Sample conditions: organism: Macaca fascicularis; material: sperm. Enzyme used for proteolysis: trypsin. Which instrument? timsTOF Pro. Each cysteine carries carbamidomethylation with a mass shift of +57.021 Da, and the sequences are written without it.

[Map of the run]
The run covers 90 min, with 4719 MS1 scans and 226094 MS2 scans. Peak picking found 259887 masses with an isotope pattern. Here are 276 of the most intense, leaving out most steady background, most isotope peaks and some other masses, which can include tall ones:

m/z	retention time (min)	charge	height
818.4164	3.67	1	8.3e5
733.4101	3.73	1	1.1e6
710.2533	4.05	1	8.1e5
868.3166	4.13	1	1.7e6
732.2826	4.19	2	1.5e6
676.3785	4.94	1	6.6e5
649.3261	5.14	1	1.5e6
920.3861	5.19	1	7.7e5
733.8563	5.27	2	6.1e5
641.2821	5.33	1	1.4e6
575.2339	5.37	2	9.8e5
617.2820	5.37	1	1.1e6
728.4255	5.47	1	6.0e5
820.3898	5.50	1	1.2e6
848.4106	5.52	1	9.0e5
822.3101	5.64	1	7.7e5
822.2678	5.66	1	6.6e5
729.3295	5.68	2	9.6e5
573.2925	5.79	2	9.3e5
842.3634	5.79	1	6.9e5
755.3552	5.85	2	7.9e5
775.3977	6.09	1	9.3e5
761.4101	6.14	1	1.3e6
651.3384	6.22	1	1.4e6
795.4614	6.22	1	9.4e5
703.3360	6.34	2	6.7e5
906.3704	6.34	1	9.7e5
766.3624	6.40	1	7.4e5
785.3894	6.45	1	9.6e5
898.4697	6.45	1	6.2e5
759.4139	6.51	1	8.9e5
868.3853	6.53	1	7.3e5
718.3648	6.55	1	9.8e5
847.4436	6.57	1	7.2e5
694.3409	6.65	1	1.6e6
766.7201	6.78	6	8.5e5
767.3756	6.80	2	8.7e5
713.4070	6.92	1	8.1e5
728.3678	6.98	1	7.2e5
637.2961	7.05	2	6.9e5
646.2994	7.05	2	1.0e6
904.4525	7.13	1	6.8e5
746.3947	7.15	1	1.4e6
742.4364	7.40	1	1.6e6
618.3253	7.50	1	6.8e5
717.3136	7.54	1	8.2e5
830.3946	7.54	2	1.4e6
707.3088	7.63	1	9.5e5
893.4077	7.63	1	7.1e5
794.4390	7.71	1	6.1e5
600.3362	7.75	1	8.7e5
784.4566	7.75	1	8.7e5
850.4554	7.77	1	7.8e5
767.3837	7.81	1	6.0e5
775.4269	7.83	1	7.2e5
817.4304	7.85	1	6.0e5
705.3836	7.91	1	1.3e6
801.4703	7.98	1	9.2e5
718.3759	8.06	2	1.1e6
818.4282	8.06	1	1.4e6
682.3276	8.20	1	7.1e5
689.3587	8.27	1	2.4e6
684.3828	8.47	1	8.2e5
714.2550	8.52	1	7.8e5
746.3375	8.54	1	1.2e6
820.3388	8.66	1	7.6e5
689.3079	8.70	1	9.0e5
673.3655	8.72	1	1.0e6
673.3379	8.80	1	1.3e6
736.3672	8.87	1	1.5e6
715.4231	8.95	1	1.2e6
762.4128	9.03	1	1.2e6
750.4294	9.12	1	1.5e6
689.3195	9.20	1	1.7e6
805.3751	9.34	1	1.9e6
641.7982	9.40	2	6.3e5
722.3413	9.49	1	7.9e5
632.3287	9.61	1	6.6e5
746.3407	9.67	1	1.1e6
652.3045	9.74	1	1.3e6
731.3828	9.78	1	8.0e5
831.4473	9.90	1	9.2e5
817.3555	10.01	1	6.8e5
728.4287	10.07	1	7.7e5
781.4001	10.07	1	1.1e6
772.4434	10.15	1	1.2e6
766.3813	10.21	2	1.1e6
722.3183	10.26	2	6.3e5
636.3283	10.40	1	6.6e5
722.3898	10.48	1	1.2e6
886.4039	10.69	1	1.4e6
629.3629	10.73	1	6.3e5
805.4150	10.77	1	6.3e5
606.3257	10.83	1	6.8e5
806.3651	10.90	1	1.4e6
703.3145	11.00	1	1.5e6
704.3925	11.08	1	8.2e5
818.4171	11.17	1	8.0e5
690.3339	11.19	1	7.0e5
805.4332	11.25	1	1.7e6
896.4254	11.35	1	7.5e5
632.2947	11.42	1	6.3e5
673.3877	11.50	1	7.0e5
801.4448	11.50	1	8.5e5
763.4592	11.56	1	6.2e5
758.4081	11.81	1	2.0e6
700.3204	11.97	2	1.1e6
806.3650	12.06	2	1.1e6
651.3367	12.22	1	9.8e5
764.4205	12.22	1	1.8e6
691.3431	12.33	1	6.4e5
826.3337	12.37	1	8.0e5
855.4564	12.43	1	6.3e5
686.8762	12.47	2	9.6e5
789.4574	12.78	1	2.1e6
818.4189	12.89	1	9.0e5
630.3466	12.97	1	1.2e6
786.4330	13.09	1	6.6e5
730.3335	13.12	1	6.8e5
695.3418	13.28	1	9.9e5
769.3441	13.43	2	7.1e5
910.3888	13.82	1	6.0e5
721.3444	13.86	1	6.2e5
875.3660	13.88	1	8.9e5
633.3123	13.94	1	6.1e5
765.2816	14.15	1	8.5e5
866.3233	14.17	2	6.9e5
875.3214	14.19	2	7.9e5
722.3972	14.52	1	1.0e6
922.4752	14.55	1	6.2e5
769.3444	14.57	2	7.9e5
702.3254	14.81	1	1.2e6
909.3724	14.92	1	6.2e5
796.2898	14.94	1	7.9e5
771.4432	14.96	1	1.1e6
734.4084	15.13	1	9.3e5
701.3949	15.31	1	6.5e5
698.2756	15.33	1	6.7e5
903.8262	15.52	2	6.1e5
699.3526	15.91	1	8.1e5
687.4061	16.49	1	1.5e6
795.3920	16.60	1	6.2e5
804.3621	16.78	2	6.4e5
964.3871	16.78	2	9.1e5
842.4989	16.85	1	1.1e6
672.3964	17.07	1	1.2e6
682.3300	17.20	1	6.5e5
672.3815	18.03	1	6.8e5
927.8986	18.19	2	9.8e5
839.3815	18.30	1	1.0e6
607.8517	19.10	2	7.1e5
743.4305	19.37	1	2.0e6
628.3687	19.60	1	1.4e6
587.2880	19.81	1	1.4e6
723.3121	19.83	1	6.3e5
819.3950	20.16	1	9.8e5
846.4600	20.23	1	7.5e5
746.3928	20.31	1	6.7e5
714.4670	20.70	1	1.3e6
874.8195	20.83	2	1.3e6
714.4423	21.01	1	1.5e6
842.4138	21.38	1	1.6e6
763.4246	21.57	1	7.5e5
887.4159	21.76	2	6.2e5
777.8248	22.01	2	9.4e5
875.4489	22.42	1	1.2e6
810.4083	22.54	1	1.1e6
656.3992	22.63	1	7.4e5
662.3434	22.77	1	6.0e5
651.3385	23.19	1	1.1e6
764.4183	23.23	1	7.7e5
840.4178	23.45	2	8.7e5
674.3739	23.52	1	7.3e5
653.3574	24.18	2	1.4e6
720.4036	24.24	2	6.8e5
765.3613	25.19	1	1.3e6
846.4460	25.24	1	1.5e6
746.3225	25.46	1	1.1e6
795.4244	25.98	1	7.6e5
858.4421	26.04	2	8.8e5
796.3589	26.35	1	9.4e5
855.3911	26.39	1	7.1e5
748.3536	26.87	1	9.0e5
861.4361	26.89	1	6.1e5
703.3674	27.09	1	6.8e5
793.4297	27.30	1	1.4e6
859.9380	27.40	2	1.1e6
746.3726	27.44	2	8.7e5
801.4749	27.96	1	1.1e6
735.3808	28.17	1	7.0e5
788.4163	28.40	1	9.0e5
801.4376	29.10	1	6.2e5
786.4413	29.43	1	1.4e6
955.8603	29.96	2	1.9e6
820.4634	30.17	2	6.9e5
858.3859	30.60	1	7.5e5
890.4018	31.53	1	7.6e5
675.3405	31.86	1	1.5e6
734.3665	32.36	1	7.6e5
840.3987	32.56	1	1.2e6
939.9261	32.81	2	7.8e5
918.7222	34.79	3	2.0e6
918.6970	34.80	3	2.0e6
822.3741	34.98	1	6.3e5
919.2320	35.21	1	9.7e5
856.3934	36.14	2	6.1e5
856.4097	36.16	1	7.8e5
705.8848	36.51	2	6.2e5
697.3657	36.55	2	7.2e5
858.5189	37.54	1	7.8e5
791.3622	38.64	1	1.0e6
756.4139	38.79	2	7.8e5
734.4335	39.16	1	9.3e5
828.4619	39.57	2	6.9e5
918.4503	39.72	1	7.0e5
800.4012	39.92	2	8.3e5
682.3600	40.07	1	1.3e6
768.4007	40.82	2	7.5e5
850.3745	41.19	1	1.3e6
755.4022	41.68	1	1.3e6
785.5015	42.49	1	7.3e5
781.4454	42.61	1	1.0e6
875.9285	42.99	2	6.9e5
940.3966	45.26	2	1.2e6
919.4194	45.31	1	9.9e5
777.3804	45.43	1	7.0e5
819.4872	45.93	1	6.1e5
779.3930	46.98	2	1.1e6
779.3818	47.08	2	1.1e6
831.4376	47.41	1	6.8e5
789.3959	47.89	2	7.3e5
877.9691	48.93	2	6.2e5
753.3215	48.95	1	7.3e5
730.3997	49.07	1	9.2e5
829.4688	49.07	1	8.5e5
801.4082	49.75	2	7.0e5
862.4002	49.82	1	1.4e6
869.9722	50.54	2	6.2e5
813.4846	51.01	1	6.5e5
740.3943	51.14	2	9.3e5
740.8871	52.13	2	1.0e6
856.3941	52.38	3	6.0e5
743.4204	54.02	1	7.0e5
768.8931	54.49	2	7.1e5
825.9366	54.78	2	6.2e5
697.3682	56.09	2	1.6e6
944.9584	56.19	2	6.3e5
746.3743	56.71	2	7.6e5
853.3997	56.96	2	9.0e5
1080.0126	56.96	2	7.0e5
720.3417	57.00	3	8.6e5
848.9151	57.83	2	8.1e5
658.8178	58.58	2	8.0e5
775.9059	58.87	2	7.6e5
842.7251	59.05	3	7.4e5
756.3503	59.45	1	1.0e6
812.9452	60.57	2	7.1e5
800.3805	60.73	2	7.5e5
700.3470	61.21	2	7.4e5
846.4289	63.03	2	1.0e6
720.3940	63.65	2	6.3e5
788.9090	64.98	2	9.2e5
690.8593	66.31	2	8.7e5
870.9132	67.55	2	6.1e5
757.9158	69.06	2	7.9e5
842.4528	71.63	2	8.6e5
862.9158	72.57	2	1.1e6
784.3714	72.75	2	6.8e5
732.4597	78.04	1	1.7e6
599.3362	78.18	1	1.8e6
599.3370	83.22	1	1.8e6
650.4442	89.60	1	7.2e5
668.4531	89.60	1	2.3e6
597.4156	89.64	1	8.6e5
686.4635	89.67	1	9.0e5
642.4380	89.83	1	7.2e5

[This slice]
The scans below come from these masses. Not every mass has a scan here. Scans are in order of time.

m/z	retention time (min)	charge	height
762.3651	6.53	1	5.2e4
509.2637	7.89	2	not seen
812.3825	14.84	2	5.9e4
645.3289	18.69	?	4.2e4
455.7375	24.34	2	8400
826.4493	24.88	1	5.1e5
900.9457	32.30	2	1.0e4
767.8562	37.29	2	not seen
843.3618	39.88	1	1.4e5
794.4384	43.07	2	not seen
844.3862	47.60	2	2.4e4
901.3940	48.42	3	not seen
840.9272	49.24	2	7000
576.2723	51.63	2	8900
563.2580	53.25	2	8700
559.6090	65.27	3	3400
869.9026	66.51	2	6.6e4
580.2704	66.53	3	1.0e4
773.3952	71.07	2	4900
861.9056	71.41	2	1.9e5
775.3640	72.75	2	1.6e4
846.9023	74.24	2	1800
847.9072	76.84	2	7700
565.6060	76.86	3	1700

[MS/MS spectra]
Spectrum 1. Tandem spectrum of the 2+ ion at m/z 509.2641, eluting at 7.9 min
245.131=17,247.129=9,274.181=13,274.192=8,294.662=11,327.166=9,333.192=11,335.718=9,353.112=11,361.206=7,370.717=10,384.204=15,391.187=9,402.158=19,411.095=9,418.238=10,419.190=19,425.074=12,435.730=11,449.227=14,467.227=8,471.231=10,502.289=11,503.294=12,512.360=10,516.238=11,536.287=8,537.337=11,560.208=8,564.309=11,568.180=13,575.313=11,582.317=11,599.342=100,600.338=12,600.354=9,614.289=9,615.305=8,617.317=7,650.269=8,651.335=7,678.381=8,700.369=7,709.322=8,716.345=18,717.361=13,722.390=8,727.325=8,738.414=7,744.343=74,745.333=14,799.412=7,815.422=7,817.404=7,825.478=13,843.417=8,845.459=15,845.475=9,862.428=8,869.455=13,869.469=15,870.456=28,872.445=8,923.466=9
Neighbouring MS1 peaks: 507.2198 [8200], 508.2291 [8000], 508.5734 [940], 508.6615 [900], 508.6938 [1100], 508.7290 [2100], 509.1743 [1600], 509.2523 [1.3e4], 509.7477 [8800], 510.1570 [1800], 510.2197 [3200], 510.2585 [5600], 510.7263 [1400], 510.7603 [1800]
Ion assignments:
274.192 → y2
391.187 → a3
402.158 → b3-NH3
419.190 → b3
502.289 → y4
516.238 → b4
582.317 → y5-NH3
599.342 → y5
615.305 → b5
727.325 → b6-NH3
738.414 → y6-NH3
744.343 → b6
815.422 → a7
843.417 → b7
869.469 → y7-NH3
Leading candidate: MMRPVEVR (prob. 98%)

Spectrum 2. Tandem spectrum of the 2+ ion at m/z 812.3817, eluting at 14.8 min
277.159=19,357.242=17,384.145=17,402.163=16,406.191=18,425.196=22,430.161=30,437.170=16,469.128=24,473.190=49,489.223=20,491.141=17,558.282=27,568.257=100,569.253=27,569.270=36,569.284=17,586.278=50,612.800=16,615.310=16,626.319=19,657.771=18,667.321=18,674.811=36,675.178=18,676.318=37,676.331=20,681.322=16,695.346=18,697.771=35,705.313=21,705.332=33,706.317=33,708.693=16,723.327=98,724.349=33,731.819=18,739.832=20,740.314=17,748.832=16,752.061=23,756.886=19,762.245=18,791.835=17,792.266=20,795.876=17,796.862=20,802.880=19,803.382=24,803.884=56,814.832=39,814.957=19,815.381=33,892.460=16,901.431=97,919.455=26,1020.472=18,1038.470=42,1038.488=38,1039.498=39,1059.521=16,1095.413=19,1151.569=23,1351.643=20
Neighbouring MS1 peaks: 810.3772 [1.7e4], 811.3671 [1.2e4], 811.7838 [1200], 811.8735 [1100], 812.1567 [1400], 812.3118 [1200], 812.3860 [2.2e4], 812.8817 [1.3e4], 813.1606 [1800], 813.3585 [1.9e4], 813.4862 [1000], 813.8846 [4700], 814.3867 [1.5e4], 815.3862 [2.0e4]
Ion assignments:
384.145 → b4-H2O
402.163 → b4
473.190 → b5
558.282 → a6
568.257 → y4
569.253 → b6-NH3
586.278 → b6
667.321 → y11-H2O++
674.811 → b12++
676.331 → y11++
705.313 → y5
705.332 → b7-H2O
706.317 → b7-NH3
723.327 → b7
803.382 → parent-H2O++
901.431 → y7
919.455 → b9
1020.472 → y8-H2O
1038.488 → y8
1039.498 → y8 13C
1151.569 → y9
1351.643 → y11
Leading candidate: GSQEALHPVHYEEK (prob. 99%)

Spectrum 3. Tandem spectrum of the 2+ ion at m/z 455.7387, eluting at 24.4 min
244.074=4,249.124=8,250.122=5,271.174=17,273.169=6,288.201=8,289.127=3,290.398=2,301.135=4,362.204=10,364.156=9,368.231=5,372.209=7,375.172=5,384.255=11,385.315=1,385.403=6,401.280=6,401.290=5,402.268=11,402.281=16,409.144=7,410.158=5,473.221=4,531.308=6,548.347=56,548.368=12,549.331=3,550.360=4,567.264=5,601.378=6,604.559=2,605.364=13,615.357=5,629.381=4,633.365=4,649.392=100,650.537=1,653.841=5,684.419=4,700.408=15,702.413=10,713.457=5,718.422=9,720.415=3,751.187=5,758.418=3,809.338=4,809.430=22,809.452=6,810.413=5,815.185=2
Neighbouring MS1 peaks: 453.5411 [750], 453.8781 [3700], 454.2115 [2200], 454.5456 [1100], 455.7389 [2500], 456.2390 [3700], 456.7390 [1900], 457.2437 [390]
Ion assignments:
244.074 → b2-H2O
249.124 → TF internal
271.174 → y2-NH3
288.201 → y2
362.204 → TFI internal
384.255 → y3-NH3
401.290 → y3
548.347 → y4
649.392 → y5
809.430 → y6
Leading candidate: TCTFILR (prob. 90%)

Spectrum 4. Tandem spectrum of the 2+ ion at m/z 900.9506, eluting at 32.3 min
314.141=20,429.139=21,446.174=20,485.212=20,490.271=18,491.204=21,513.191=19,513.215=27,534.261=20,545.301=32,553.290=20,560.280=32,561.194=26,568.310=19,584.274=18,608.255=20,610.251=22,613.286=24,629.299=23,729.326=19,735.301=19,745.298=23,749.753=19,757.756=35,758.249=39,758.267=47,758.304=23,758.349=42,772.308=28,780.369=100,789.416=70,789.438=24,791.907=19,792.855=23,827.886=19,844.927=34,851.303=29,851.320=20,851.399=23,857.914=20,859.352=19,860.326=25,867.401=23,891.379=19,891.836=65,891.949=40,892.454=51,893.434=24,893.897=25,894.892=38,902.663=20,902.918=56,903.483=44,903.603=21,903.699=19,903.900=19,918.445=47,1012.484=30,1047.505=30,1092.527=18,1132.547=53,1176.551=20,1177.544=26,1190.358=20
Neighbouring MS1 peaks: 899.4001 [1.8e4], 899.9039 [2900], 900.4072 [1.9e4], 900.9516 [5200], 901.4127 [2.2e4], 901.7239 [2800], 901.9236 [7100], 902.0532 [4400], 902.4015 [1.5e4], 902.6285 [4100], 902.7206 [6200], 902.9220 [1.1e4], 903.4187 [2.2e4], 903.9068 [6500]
Ion assignments:
545.301 → y5
568.310 → b5
780.369 → y14++
789.416 → y7
891.949 → parent-H2O++
892.454 → parent-NH3++
918.445 → y8
1012.484 → b9
1092.527 → b10-NH3
1132.547 → y10
Leading candidate: LKPDNTDVEPFVVDGR (prob. 90%)

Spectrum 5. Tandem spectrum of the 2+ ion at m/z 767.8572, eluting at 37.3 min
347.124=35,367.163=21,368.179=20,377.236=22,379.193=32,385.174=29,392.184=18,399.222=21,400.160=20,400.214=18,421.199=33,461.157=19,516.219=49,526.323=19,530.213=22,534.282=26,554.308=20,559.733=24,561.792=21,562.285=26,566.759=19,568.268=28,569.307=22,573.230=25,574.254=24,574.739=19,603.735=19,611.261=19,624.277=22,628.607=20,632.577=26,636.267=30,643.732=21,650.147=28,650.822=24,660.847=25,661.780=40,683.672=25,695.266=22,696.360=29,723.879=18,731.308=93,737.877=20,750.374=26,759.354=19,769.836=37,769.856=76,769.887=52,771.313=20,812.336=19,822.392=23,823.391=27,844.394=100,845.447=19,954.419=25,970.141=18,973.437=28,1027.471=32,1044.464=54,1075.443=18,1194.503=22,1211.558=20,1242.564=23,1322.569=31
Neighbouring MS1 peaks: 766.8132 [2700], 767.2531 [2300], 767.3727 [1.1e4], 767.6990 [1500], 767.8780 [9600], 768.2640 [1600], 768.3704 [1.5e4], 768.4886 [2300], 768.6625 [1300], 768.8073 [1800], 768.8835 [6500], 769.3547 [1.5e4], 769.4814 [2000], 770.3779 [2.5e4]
Ion assignments:
385.174 → y3
516.219 → y4
562.285 → b5
661.780 → y11++
731.308 → y6
759.354 → parent-NH3++
844.394 → y7
973.437 → y8
1044.464 → y9
1322.569 → y11
Leading candidate: VLYDAELSQMQTH (prob. 99%)

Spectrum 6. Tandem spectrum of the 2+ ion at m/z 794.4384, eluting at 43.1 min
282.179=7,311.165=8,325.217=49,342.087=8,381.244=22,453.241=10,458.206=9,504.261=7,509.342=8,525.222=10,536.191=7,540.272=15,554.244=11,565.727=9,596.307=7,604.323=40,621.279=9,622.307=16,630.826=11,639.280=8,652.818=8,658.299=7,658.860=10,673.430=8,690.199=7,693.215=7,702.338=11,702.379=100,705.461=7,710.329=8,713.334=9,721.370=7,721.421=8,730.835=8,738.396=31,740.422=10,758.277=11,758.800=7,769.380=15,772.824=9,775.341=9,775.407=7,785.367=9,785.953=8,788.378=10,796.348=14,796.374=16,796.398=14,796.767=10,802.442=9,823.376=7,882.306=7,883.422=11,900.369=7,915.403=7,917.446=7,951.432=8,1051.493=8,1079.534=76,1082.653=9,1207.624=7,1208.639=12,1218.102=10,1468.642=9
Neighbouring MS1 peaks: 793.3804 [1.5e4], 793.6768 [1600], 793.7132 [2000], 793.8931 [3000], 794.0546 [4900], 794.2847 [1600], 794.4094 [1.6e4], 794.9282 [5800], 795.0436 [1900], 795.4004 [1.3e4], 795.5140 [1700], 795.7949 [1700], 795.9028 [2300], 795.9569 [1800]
Ion assignments:
282.179 → b3
381.244 → b4
509.342 → b5
540.272 → y10++
604.323 → y11++
622.307 → y6
702.379 → y13++
705.461 → b7
769.380 → y7
883.422 → y8
1079.534 → y10
1207.624 → y11
Leading candidate: LAPVKPVNFVSSSSR (prob. 99%)

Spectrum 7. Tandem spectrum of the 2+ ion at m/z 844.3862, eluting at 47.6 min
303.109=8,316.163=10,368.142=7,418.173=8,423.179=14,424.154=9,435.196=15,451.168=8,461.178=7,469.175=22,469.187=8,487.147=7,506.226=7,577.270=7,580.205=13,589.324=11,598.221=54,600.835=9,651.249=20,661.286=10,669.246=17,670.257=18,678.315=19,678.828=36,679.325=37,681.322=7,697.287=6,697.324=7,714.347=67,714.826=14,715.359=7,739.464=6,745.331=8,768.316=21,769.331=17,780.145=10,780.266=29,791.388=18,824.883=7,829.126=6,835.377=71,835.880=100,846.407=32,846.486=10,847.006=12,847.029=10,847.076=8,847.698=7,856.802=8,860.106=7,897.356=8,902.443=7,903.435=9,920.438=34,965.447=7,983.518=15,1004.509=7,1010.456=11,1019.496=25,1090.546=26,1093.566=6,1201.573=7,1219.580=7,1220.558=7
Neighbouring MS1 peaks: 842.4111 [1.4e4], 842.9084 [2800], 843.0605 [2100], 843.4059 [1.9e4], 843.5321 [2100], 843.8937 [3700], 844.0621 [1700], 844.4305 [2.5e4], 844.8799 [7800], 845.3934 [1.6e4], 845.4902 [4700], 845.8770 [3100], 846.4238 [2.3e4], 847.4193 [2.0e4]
Ion assignments:
418.173 → y3-NH3
435.196 → y3
451.168 → b4-H2O
469.187 → b4
506.226 → y4
577.270 → y5
580.205 → b5-H2O
598.221 → b5
651.249 → b6-H2O
661.286 → y6-NH3
669.246 → b6
678.315 → y6
678.828 → y12++
679.325 → y12++ 13C
714.347 → y13++
768.316 → b7
791.388 → y7
835.377 → parent-H2O++
835.880 → parent-NH3++
897.356 → b8
902.443 → y8-H2O
920.438 → y8
1010.456 → b9
1019.496 → y9
1090.546 → y10
1201.573 → y11-H2O
1219.580 → y11
Leading candidate: EMAHEAVELTAAEMR (prob. 99%)

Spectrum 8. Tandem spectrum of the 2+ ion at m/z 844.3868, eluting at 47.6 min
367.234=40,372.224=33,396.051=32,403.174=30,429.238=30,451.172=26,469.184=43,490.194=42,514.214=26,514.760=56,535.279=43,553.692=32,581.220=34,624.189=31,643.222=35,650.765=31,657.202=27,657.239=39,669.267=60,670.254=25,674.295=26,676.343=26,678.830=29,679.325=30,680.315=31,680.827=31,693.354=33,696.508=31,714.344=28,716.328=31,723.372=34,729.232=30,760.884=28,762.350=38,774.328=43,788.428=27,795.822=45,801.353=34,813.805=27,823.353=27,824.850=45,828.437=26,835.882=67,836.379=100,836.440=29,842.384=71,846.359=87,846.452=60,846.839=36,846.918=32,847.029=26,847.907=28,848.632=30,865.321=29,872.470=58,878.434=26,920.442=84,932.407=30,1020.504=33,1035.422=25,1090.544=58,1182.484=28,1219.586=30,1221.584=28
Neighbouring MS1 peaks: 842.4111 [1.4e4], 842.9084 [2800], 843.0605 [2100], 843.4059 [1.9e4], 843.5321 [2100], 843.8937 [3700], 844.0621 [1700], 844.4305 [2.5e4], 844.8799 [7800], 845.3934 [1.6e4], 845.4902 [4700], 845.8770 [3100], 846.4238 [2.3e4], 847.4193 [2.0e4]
The same precursor as scan 7 and at about the same time. Recurring here: scan 7's b4, y8, y10, y11, y12++ and y13++.
Ion assignments:
451.172 → b4-H2O
469.184 → b4
669.267 → b6
678.830 → y12++
714.344 → y13++
920.442 → y8
1090.544 → y10
1219.586 → y11
Leading candidate: EMAHEAVELTAAEMR (prob. 85%)

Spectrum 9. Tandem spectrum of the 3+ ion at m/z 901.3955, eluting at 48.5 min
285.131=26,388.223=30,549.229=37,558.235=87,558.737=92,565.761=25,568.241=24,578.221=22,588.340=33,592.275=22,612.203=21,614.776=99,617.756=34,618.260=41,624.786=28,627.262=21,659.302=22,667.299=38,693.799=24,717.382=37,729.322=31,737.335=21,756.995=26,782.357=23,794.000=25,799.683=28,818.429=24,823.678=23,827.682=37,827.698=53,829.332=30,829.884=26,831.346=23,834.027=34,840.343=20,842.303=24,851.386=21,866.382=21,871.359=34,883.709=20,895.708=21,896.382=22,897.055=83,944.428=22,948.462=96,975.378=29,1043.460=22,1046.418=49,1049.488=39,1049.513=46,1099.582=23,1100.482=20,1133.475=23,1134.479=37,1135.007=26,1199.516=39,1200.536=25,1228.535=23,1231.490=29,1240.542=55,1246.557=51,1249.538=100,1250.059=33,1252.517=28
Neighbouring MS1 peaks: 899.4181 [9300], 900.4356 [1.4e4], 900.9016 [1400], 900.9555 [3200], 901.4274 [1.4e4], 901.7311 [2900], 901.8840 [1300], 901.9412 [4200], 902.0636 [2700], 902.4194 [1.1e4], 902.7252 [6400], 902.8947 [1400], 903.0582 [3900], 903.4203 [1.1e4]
Ion assignments:
285.131 → b2
558.235 → b10-H2O++
558.737 → b10-NH3++
614.776 → b11-H2O++
895.708 → parent-NH3+++
944.428 → b17++
975.378 → y8
1043.460 → y19++
1046.418 → y9
1133.475 → b10
1134.479 → b20++
1200.536 → y22-H2O++
1228.535 → b11-H2O
1240.542 → b22-H2O++
1246.557 → b11
1249.538 → b22++
Leading candidate: FHFQGPCGTTLPEALACHENETVS (prob. 90%)

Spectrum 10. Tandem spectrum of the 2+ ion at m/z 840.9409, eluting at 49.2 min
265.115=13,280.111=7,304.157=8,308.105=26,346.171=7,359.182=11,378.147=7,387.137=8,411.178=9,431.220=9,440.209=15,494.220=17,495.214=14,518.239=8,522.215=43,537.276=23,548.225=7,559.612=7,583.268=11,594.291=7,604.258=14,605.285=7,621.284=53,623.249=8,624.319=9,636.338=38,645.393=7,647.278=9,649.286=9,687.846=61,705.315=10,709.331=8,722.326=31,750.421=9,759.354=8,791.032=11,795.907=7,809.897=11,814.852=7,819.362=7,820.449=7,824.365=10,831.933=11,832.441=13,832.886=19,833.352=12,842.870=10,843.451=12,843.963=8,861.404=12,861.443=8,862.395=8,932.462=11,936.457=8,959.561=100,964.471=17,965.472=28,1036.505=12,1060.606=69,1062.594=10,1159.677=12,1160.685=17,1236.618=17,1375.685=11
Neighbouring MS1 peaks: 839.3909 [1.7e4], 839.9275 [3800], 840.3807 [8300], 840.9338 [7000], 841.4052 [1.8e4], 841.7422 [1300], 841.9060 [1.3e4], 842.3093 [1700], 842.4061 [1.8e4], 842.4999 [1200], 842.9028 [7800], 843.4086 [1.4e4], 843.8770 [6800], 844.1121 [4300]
Ion assignments:
265.115 → b2
494.220 → a4
522.215 → b4
537.276 → y4
604.258 → b5-NH3
621.284 → b5
636.338 → y5
705.315 → b6-NH3
722.326 → b6
750.421 → y13-H2O++
831.933 → parent-H2O++
832.441 → parent-NH3++
932.462 → b8
959.561 → y8
1060.606 → y9
1159.677 → y10
1160.685 → y10 13C
Leading candidate: YTEQVTPLLVYAQR (prob. 99%)

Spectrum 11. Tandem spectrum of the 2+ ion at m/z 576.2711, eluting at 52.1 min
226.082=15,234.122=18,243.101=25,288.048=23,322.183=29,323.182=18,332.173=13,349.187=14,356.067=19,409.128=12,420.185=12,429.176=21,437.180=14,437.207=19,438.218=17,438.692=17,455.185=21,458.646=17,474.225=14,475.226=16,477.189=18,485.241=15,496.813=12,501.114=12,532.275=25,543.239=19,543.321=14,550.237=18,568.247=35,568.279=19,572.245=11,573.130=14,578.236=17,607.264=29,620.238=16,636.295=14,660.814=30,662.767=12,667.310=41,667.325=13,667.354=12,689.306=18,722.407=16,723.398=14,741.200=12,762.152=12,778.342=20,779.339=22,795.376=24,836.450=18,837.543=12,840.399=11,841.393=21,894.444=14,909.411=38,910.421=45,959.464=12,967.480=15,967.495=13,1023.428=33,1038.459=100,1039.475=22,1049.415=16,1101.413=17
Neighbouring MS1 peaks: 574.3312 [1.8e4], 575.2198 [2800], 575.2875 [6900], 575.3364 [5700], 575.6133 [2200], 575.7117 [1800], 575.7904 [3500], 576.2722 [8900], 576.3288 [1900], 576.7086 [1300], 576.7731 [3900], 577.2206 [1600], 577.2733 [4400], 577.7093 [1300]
Ion assignments:
322.183 → y2
420.185 → y3-NH3
437.207 → y3
485.241 → b4
550.237 → y4-H2O
568.247 → y4
667.325 → y5
778.342 → y6-NH3
795.376 → y6
909.411 → y7
1038.459 → y8
Leading candidate: IENQVMDFR (prob. 99%)

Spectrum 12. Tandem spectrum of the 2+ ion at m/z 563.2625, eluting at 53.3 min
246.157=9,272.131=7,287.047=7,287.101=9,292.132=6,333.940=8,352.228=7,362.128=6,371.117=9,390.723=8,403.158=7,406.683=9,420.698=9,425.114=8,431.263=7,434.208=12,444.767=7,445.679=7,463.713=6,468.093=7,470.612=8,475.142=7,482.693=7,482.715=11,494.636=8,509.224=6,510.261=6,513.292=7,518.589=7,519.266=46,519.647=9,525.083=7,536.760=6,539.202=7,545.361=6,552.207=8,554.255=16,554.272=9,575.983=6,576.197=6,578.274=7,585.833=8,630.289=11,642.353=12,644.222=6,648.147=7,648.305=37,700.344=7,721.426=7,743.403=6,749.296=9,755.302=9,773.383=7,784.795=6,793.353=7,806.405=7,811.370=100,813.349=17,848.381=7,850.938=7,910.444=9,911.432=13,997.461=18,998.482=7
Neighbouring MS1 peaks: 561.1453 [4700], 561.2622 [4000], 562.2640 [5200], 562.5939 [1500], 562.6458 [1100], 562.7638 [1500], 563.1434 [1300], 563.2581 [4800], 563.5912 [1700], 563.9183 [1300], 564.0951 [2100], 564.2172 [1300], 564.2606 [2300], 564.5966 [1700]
Ion assignments:
246.157 → y2
403.158 → ECI internal
519.266 → y4
552.207 → VYEC internal
554.272 → parent-H2O++
630.289 → y5-H2O
648.305 → y5
749.296 → b6-H2O
793.353 → y6-H2O
811.370 → y6
910.444 → y7
997.461 → y8
Leading candidate: QSVYECIAR (prob. 99%)

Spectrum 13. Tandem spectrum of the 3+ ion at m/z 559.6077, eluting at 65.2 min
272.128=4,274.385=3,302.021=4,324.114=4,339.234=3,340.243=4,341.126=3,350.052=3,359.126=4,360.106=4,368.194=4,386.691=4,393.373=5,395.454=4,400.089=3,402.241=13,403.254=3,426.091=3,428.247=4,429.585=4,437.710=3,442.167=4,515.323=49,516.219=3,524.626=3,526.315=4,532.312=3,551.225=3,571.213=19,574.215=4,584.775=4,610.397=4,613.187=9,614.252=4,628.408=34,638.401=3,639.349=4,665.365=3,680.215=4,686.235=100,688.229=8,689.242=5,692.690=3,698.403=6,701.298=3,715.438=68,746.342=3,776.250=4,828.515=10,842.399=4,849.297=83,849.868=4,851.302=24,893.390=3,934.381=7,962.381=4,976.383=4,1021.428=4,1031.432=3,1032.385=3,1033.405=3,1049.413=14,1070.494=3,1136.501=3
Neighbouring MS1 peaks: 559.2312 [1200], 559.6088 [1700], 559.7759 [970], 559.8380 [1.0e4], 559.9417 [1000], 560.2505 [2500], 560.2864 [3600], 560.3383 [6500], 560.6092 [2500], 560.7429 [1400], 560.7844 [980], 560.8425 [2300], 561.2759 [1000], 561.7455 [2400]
Ion assignments:
272.128 → y2-NH3
402.241 → y3
515.323 → y4
628.408 → y5
686.235 → b6
698.403 → y6-NH3
715.438 → y6
828.515 → y7
849.297 → b7
962.381 → b8
1049.413 → b9
Leading candidate: MPCAED(-h2o)YLSLILNR (prob. 20%); alternatively MPCAE(-h2o)DYLSLILNR (prob. 15%)

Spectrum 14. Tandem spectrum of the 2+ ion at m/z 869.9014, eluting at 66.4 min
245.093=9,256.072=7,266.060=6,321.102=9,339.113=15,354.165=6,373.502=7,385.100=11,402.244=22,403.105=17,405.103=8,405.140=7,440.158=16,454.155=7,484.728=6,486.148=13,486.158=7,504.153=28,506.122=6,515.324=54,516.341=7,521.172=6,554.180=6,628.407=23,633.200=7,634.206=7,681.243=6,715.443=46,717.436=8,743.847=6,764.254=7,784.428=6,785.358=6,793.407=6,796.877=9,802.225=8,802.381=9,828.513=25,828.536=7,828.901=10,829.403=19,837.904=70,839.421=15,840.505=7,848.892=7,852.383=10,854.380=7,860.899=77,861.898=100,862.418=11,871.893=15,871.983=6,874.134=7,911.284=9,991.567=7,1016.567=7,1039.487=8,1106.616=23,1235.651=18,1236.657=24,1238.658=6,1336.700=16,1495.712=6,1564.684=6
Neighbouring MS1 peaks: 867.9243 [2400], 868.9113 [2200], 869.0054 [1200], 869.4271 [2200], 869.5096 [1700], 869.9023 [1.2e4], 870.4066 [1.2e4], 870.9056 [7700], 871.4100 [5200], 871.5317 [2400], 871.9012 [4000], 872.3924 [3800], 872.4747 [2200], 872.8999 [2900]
Ion assignments:
245.093 → a2
402.244 → y3
440.158 → b4-CH4SO
486.148 → b4-H2O
504.153 → b4
515.324 → y4
628.407 → y5
633.200 → b5
715.443 → y6
828.536 → y7
837.904 → parent-CH4SO++
860.899 → parent-H2O++
911.284 → b7
991.567 → y8
1106.616 → y9
1235.651 → y10
1236.657 → y10 13C
1564.684 → b13
Leading candidate: (fo)-M(ox)PCAEDYLSLILNR (prob. 75%)

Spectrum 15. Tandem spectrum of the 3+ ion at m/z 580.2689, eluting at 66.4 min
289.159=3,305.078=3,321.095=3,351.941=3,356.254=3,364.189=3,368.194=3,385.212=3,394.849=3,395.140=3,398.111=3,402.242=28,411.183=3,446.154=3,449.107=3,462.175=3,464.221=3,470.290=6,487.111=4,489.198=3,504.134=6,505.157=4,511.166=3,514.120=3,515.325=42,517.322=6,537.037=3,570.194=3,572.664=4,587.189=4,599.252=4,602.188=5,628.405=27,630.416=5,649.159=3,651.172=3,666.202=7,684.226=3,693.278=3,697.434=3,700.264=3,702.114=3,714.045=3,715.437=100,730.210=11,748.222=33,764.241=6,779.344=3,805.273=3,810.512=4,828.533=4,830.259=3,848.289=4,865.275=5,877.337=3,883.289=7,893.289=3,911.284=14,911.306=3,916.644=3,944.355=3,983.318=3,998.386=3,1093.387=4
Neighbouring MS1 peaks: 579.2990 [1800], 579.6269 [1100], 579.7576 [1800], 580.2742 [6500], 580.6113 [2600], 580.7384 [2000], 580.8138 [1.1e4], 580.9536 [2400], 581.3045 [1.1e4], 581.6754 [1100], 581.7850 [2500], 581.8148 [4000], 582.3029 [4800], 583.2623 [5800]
Ion assignments:
289.159 → y2
385.212 → y3-NH3
402.242 → y3
515.325 → y4
628.405 → y5
684.226 → b6-CH4SO
697.434 → y6-H2O
715.437 → y6
730.210 → b6-H2O
748.222 → b6
810.512 → y7-H2O
883.289 → a7
911.284 → b7
1093.387 → b9-H2O
Leading candidate: (fo)-M(ox)PCAEDYLSLILNR (prob. 75%)

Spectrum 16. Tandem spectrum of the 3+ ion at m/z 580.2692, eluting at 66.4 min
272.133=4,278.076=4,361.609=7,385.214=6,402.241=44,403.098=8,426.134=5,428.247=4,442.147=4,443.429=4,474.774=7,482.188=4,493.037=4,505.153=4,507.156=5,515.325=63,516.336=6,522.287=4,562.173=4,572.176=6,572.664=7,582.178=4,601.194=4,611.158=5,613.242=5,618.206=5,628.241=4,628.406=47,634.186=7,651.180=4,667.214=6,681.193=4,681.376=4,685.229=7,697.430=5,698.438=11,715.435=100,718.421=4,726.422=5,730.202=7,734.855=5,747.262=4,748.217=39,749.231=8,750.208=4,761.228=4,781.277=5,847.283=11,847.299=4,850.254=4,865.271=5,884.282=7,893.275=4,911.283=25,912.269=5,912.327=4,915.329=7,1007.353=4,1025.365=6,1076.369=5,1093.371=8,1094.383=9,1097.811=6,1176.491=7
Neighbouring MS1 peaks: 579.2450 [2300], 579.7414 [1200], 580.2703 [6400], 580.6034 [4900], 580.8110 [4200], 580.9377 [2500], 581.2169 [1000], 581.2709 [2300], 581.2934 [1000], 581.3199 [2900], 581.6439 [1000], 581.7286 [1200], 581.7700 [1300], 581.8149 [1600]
Ion assignments:
272.133 → y2-NH3
385.214 → y3-NH3
402.241 → y3
515.325 → y4
628.406 → y5
697.430 → y6-H2O
715.435 → y6
730.202 → b6-H2O
748.217 → b6
847.283 → b7-CH4SO
893.275 → b7-H2O
911.283 → b7
1093.371 → b9-H2O
1094.383 → b9-H2O 13C
Leading candidate: (fo)-M(ox)PCAEDYLSLILNR (prob. 35%)

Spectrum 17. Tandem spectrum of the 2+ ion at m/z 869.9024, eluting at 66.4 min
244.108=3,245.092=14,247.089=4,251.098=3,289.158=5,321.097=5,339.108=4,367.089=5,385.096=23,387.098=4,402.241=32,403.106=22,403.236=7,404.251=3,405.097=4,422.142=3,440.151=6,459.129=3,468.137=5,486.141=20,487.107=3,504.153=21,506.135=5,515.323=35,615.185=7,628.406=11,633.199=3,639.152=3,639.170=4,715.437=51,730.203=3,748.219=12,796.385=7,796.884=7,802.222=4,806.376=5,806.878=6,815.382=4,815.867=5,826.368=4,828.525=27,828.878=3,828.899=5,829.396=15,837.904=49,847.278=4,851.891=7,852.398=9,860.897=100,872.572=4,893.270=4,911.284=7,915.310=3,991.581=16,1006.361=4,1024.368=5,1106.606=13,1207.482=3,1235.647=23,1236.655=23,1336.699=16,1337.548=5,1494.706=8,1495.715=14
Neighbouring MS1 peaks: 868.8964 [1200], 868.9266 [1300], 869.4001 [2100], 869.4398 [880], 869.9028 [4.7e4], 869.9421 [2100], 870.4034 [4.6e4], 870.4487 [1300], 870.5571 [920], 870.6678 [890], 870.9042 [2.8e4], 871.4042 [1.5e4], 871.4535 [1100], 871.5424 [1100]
Ion assignments: none made
Leading candidate: no peptide assigned

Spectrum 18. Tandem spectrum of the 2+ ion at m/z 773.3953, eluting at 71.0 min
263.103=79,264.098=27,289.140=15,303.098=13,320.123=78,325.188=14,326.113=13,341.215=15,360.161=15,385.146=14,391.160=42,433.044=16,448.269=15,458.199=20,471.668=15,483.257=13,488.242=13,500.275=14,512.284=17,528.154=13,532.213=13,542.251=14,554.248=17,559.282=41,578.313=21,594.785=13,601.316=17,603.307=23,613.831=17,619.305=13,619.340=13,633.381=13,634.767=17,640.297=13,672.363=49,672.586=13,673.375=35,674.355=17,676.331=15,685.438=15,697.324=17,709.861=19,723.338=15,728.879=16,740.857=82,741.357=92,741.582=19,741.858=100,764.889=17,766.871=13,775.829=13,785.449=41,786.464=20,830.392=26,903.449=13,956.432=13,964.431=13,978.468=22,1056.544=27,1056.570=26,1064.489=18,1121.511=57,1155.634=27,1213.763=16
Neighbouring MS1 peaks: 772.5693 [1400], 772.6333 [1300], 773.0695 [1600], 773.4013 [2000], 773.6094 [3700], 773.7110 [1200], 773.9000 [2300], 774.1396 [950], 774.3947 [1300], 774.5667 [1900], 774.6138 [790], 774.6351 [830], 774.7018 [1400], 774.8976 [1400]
Ion assignments:
263.103 → y2
320.123 → y3
325.188 → b3
391.160 → y4
488.242 → PNIY internal
559.282 → PNIYA internal
672.363 → b6
764.889 → parent-NH3++
785.449 → b7
1056.570 → b10
1155.634 → b11
Leading candidate: IPNIYAIGDVVAGPM(ox) (prob. 90%); alternatively IPNIYAIGDVVAGP(ox)M (prob. 5%)

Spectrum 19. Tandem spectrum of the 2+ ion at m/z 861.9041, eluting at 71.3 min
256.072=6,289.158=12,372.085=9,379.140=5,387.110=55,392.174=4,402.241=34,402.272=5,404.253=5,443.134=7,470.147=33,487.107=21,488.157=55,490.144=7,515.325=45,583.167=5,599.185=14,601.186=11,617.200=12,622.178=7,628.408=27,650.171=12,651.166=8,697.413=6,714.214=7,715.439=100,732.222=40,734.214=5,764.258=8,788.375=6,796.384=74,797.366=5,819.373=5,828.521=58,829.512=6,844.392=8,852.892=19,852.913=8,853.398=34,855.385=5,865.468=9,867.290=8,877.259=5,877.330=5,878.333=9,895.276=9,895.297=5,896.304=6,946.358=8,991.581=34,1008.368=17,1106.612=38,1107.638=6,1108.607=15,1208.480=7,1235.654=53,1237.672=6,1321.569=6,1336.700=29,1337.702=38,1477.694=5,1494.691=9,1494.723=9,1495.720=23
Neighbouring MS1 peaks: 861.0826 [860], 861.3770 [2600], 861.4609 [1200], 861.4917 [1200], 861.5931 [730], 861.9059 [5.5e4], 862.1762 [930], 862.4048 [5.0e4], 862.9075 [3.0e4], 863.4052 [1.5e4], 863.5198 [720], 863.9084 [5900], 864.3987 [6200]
Ion assignments: none made
Leading candidate: unidentified

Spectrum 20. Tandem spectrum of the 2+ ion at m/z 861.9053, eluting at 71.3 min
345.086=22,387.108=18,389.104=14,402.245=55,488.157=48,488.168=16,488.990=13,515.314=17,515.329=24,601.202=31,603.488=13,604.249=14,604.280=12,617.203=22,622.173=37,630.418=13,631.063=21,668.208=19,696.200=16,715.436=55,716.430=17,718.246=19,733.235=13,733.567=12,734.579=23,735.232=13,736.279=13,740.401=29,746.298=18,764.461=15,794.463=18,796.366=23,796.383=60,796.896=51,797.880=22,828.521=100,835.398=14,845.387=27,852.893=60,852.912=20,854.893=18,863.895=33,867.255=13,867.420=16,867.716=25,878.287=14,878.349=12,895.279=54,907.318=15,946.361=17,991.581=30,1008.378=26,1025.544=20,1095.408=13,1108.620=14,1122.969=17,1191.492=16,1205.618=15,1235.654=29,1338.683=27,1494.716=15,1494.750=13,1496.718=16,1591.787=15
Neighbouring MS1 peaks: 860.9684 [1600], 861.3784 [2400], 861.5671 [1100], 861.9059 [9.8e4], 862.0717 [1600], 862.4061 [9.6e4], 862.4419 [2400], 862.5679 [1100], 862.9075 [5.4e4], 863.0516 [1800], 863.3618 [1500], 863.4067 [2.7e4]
Ion assignments: none made
Leading candidate: unassigned

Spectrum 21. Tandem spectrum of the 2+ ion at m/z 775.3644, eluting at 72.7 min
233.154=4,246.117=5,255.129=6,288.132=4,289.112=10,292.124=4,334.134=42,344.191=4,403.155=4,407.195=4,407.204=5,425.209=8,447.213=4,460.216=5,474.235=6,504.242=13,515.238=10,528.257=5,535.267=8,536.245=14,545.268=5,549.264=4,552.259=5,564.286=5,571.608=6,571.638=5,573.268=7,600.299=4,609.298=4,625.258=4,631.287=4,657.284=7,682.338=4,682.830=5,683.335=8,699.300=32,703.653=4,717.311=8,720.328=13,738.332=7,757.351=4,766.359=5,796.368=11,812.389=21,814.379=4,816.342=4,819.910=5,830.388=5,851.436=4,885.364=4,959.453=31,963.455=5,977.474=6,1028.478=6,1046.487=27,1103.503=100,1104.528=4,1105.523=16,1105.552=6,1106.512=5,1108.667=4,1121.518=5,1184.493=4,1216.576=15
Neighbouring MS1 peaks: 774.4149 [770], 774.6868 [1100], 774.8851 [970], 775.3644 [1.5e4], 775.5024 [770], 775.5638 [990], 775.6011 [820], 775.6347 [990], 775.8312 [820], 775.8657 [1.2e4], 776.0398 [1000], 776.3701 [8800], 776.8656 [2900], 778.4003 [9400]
Ion assignments:
334.134 → b3
407.204 → y3-H2O
425.209 → y3
447.213 → b4
504.242 → b5
515.238 → y8-NH3++
536.245 → y4
552.259 → y9++
573.268 → b6-H2O
600.299 → y10-NH3++
682.338 → y11++
699.300 → y5
720.328 → b7-H2O
738.332 → b7
766.359 → parent-H2O++
812.389 → y6
851.436 → b8
959.453 → y7
1028.478 → y8-H2O
1046.487 → y8
1103.503 → y9
1216.576 → y10
Leading candidate: DAFLGSFLYE(-h2o)YSR (prob. 60%); alternatively DAFLGSFLYEYS(-h2o)R (prob. 30%)

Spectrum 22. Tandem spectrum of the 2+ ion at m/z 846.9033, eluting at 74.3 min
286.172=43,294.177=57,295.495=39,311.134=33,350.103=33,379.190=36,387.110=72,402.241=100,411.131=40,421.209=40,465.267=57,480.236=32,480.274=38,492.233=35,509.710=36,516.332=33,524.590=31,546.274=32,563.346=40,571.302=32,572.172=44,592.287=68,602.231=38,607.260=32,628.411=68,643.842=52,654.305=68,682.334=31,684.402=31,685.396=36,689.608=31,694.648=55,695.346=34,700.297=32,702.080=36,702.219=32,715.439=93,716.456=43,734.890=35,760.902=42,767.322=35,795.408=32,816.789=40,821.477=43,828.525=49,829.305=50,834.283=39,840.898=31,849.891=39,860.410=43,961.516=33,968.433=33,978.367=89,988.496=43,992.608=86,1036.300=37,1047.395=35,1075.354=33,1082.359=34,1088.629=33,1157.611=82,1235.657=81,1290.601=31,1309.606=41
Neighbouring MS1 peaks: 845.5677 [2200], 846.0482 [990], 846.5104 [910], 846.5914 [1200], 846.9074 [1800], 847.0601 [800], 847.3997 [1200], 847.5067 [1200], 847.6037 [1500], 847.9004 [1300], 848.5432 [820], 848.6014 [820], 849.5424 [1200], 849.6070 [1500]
Ion assignments: none made
Leading candidate: unidentified

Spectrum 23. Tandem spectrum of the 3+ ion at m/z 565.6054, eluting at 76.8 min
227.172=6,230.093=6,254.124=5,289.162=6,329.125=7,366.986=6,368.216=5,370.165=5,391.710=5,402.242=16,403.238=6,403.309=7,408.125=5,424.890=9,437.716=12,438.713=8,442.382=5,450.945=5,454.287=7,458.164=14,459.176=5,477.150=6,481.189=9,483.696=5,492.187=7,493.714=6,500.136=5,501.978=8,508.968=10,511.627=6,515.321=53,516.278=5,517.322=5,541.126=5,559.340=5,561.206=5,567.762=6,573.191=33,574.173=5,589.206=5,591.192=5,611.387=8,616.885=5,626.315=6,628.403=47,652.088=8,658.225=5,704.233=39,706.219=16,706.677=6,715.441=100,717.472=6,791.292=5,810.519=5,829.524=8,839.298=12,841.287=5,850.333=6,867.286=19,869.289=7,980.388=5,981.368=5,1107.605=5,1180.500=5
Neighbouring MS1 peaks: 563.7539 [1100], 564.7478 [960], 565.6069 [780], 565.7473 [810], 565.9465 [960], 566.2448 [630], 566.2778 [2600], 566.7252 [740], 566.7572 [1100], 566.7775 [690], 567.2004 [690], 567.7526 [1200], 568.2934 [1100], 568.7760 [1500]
Ion assignments:
227.172 → LI internal
289.162 → y2
329.125 → PCA internal
402.242 → y3
458.164 → PCAE internal
515.321 → y4
573.191 → PCAED internal
589.206 → b5
611.387 → y5-NH3
628.403 → y5
704.233 → b6
715.441 → y6
810.519 → y7-H2O
839.298 → a7
867.286 → b7
980.388 → b8
1180.500 → b10
Leading candidate: MPCAEDYLSLILNR (prob. 99%)

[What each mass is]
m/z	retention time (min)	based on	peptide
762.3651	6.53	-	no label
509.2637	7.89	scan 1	MMRPVEVR
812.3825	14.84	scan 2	GSQEALHPVHYEEK
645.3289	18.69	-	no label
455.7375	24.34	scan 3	TCTFILR
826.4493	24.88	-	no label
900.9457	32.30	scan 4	LKPDNTDVEPFVVDGR
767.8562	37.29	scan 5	VLYDAELSQMQTH
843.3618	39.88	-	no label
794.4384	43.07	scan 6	LAPVKPVNFVSSSSR
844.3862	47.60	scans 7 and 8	EMAHEAVELTAAEMR
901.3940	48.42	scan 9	FHFQGPCGTTLPEALACHENETVS
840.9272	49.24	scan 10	YTEQVTPLLVYAQR
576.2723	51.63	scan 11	IENQVMDFR
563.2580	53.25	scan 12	QSVYECIAR
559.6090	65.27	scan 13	MPCAED(-h2o)YLSLILNR (only a guess)
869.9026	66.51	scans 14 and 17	(fo)-M(ox)PCAEDYLSLILNR (uncertain)
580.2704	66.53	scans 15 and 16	(fo)-M(ox)PCAEDYLSLILNR (uncertain)
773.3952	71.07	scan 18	IPNIYAIGDVVAGPM(ox) (site uncertain)
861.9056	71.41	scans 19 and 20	no label
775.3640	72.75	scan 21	DAFLGSFLYE(-h2o)YSR (site uncertain)
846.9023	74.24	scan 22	no label
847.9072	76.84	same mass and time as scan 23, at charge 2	MPCAEDYLSLILNR
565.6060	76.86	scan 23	MPCAEDYLSLILNR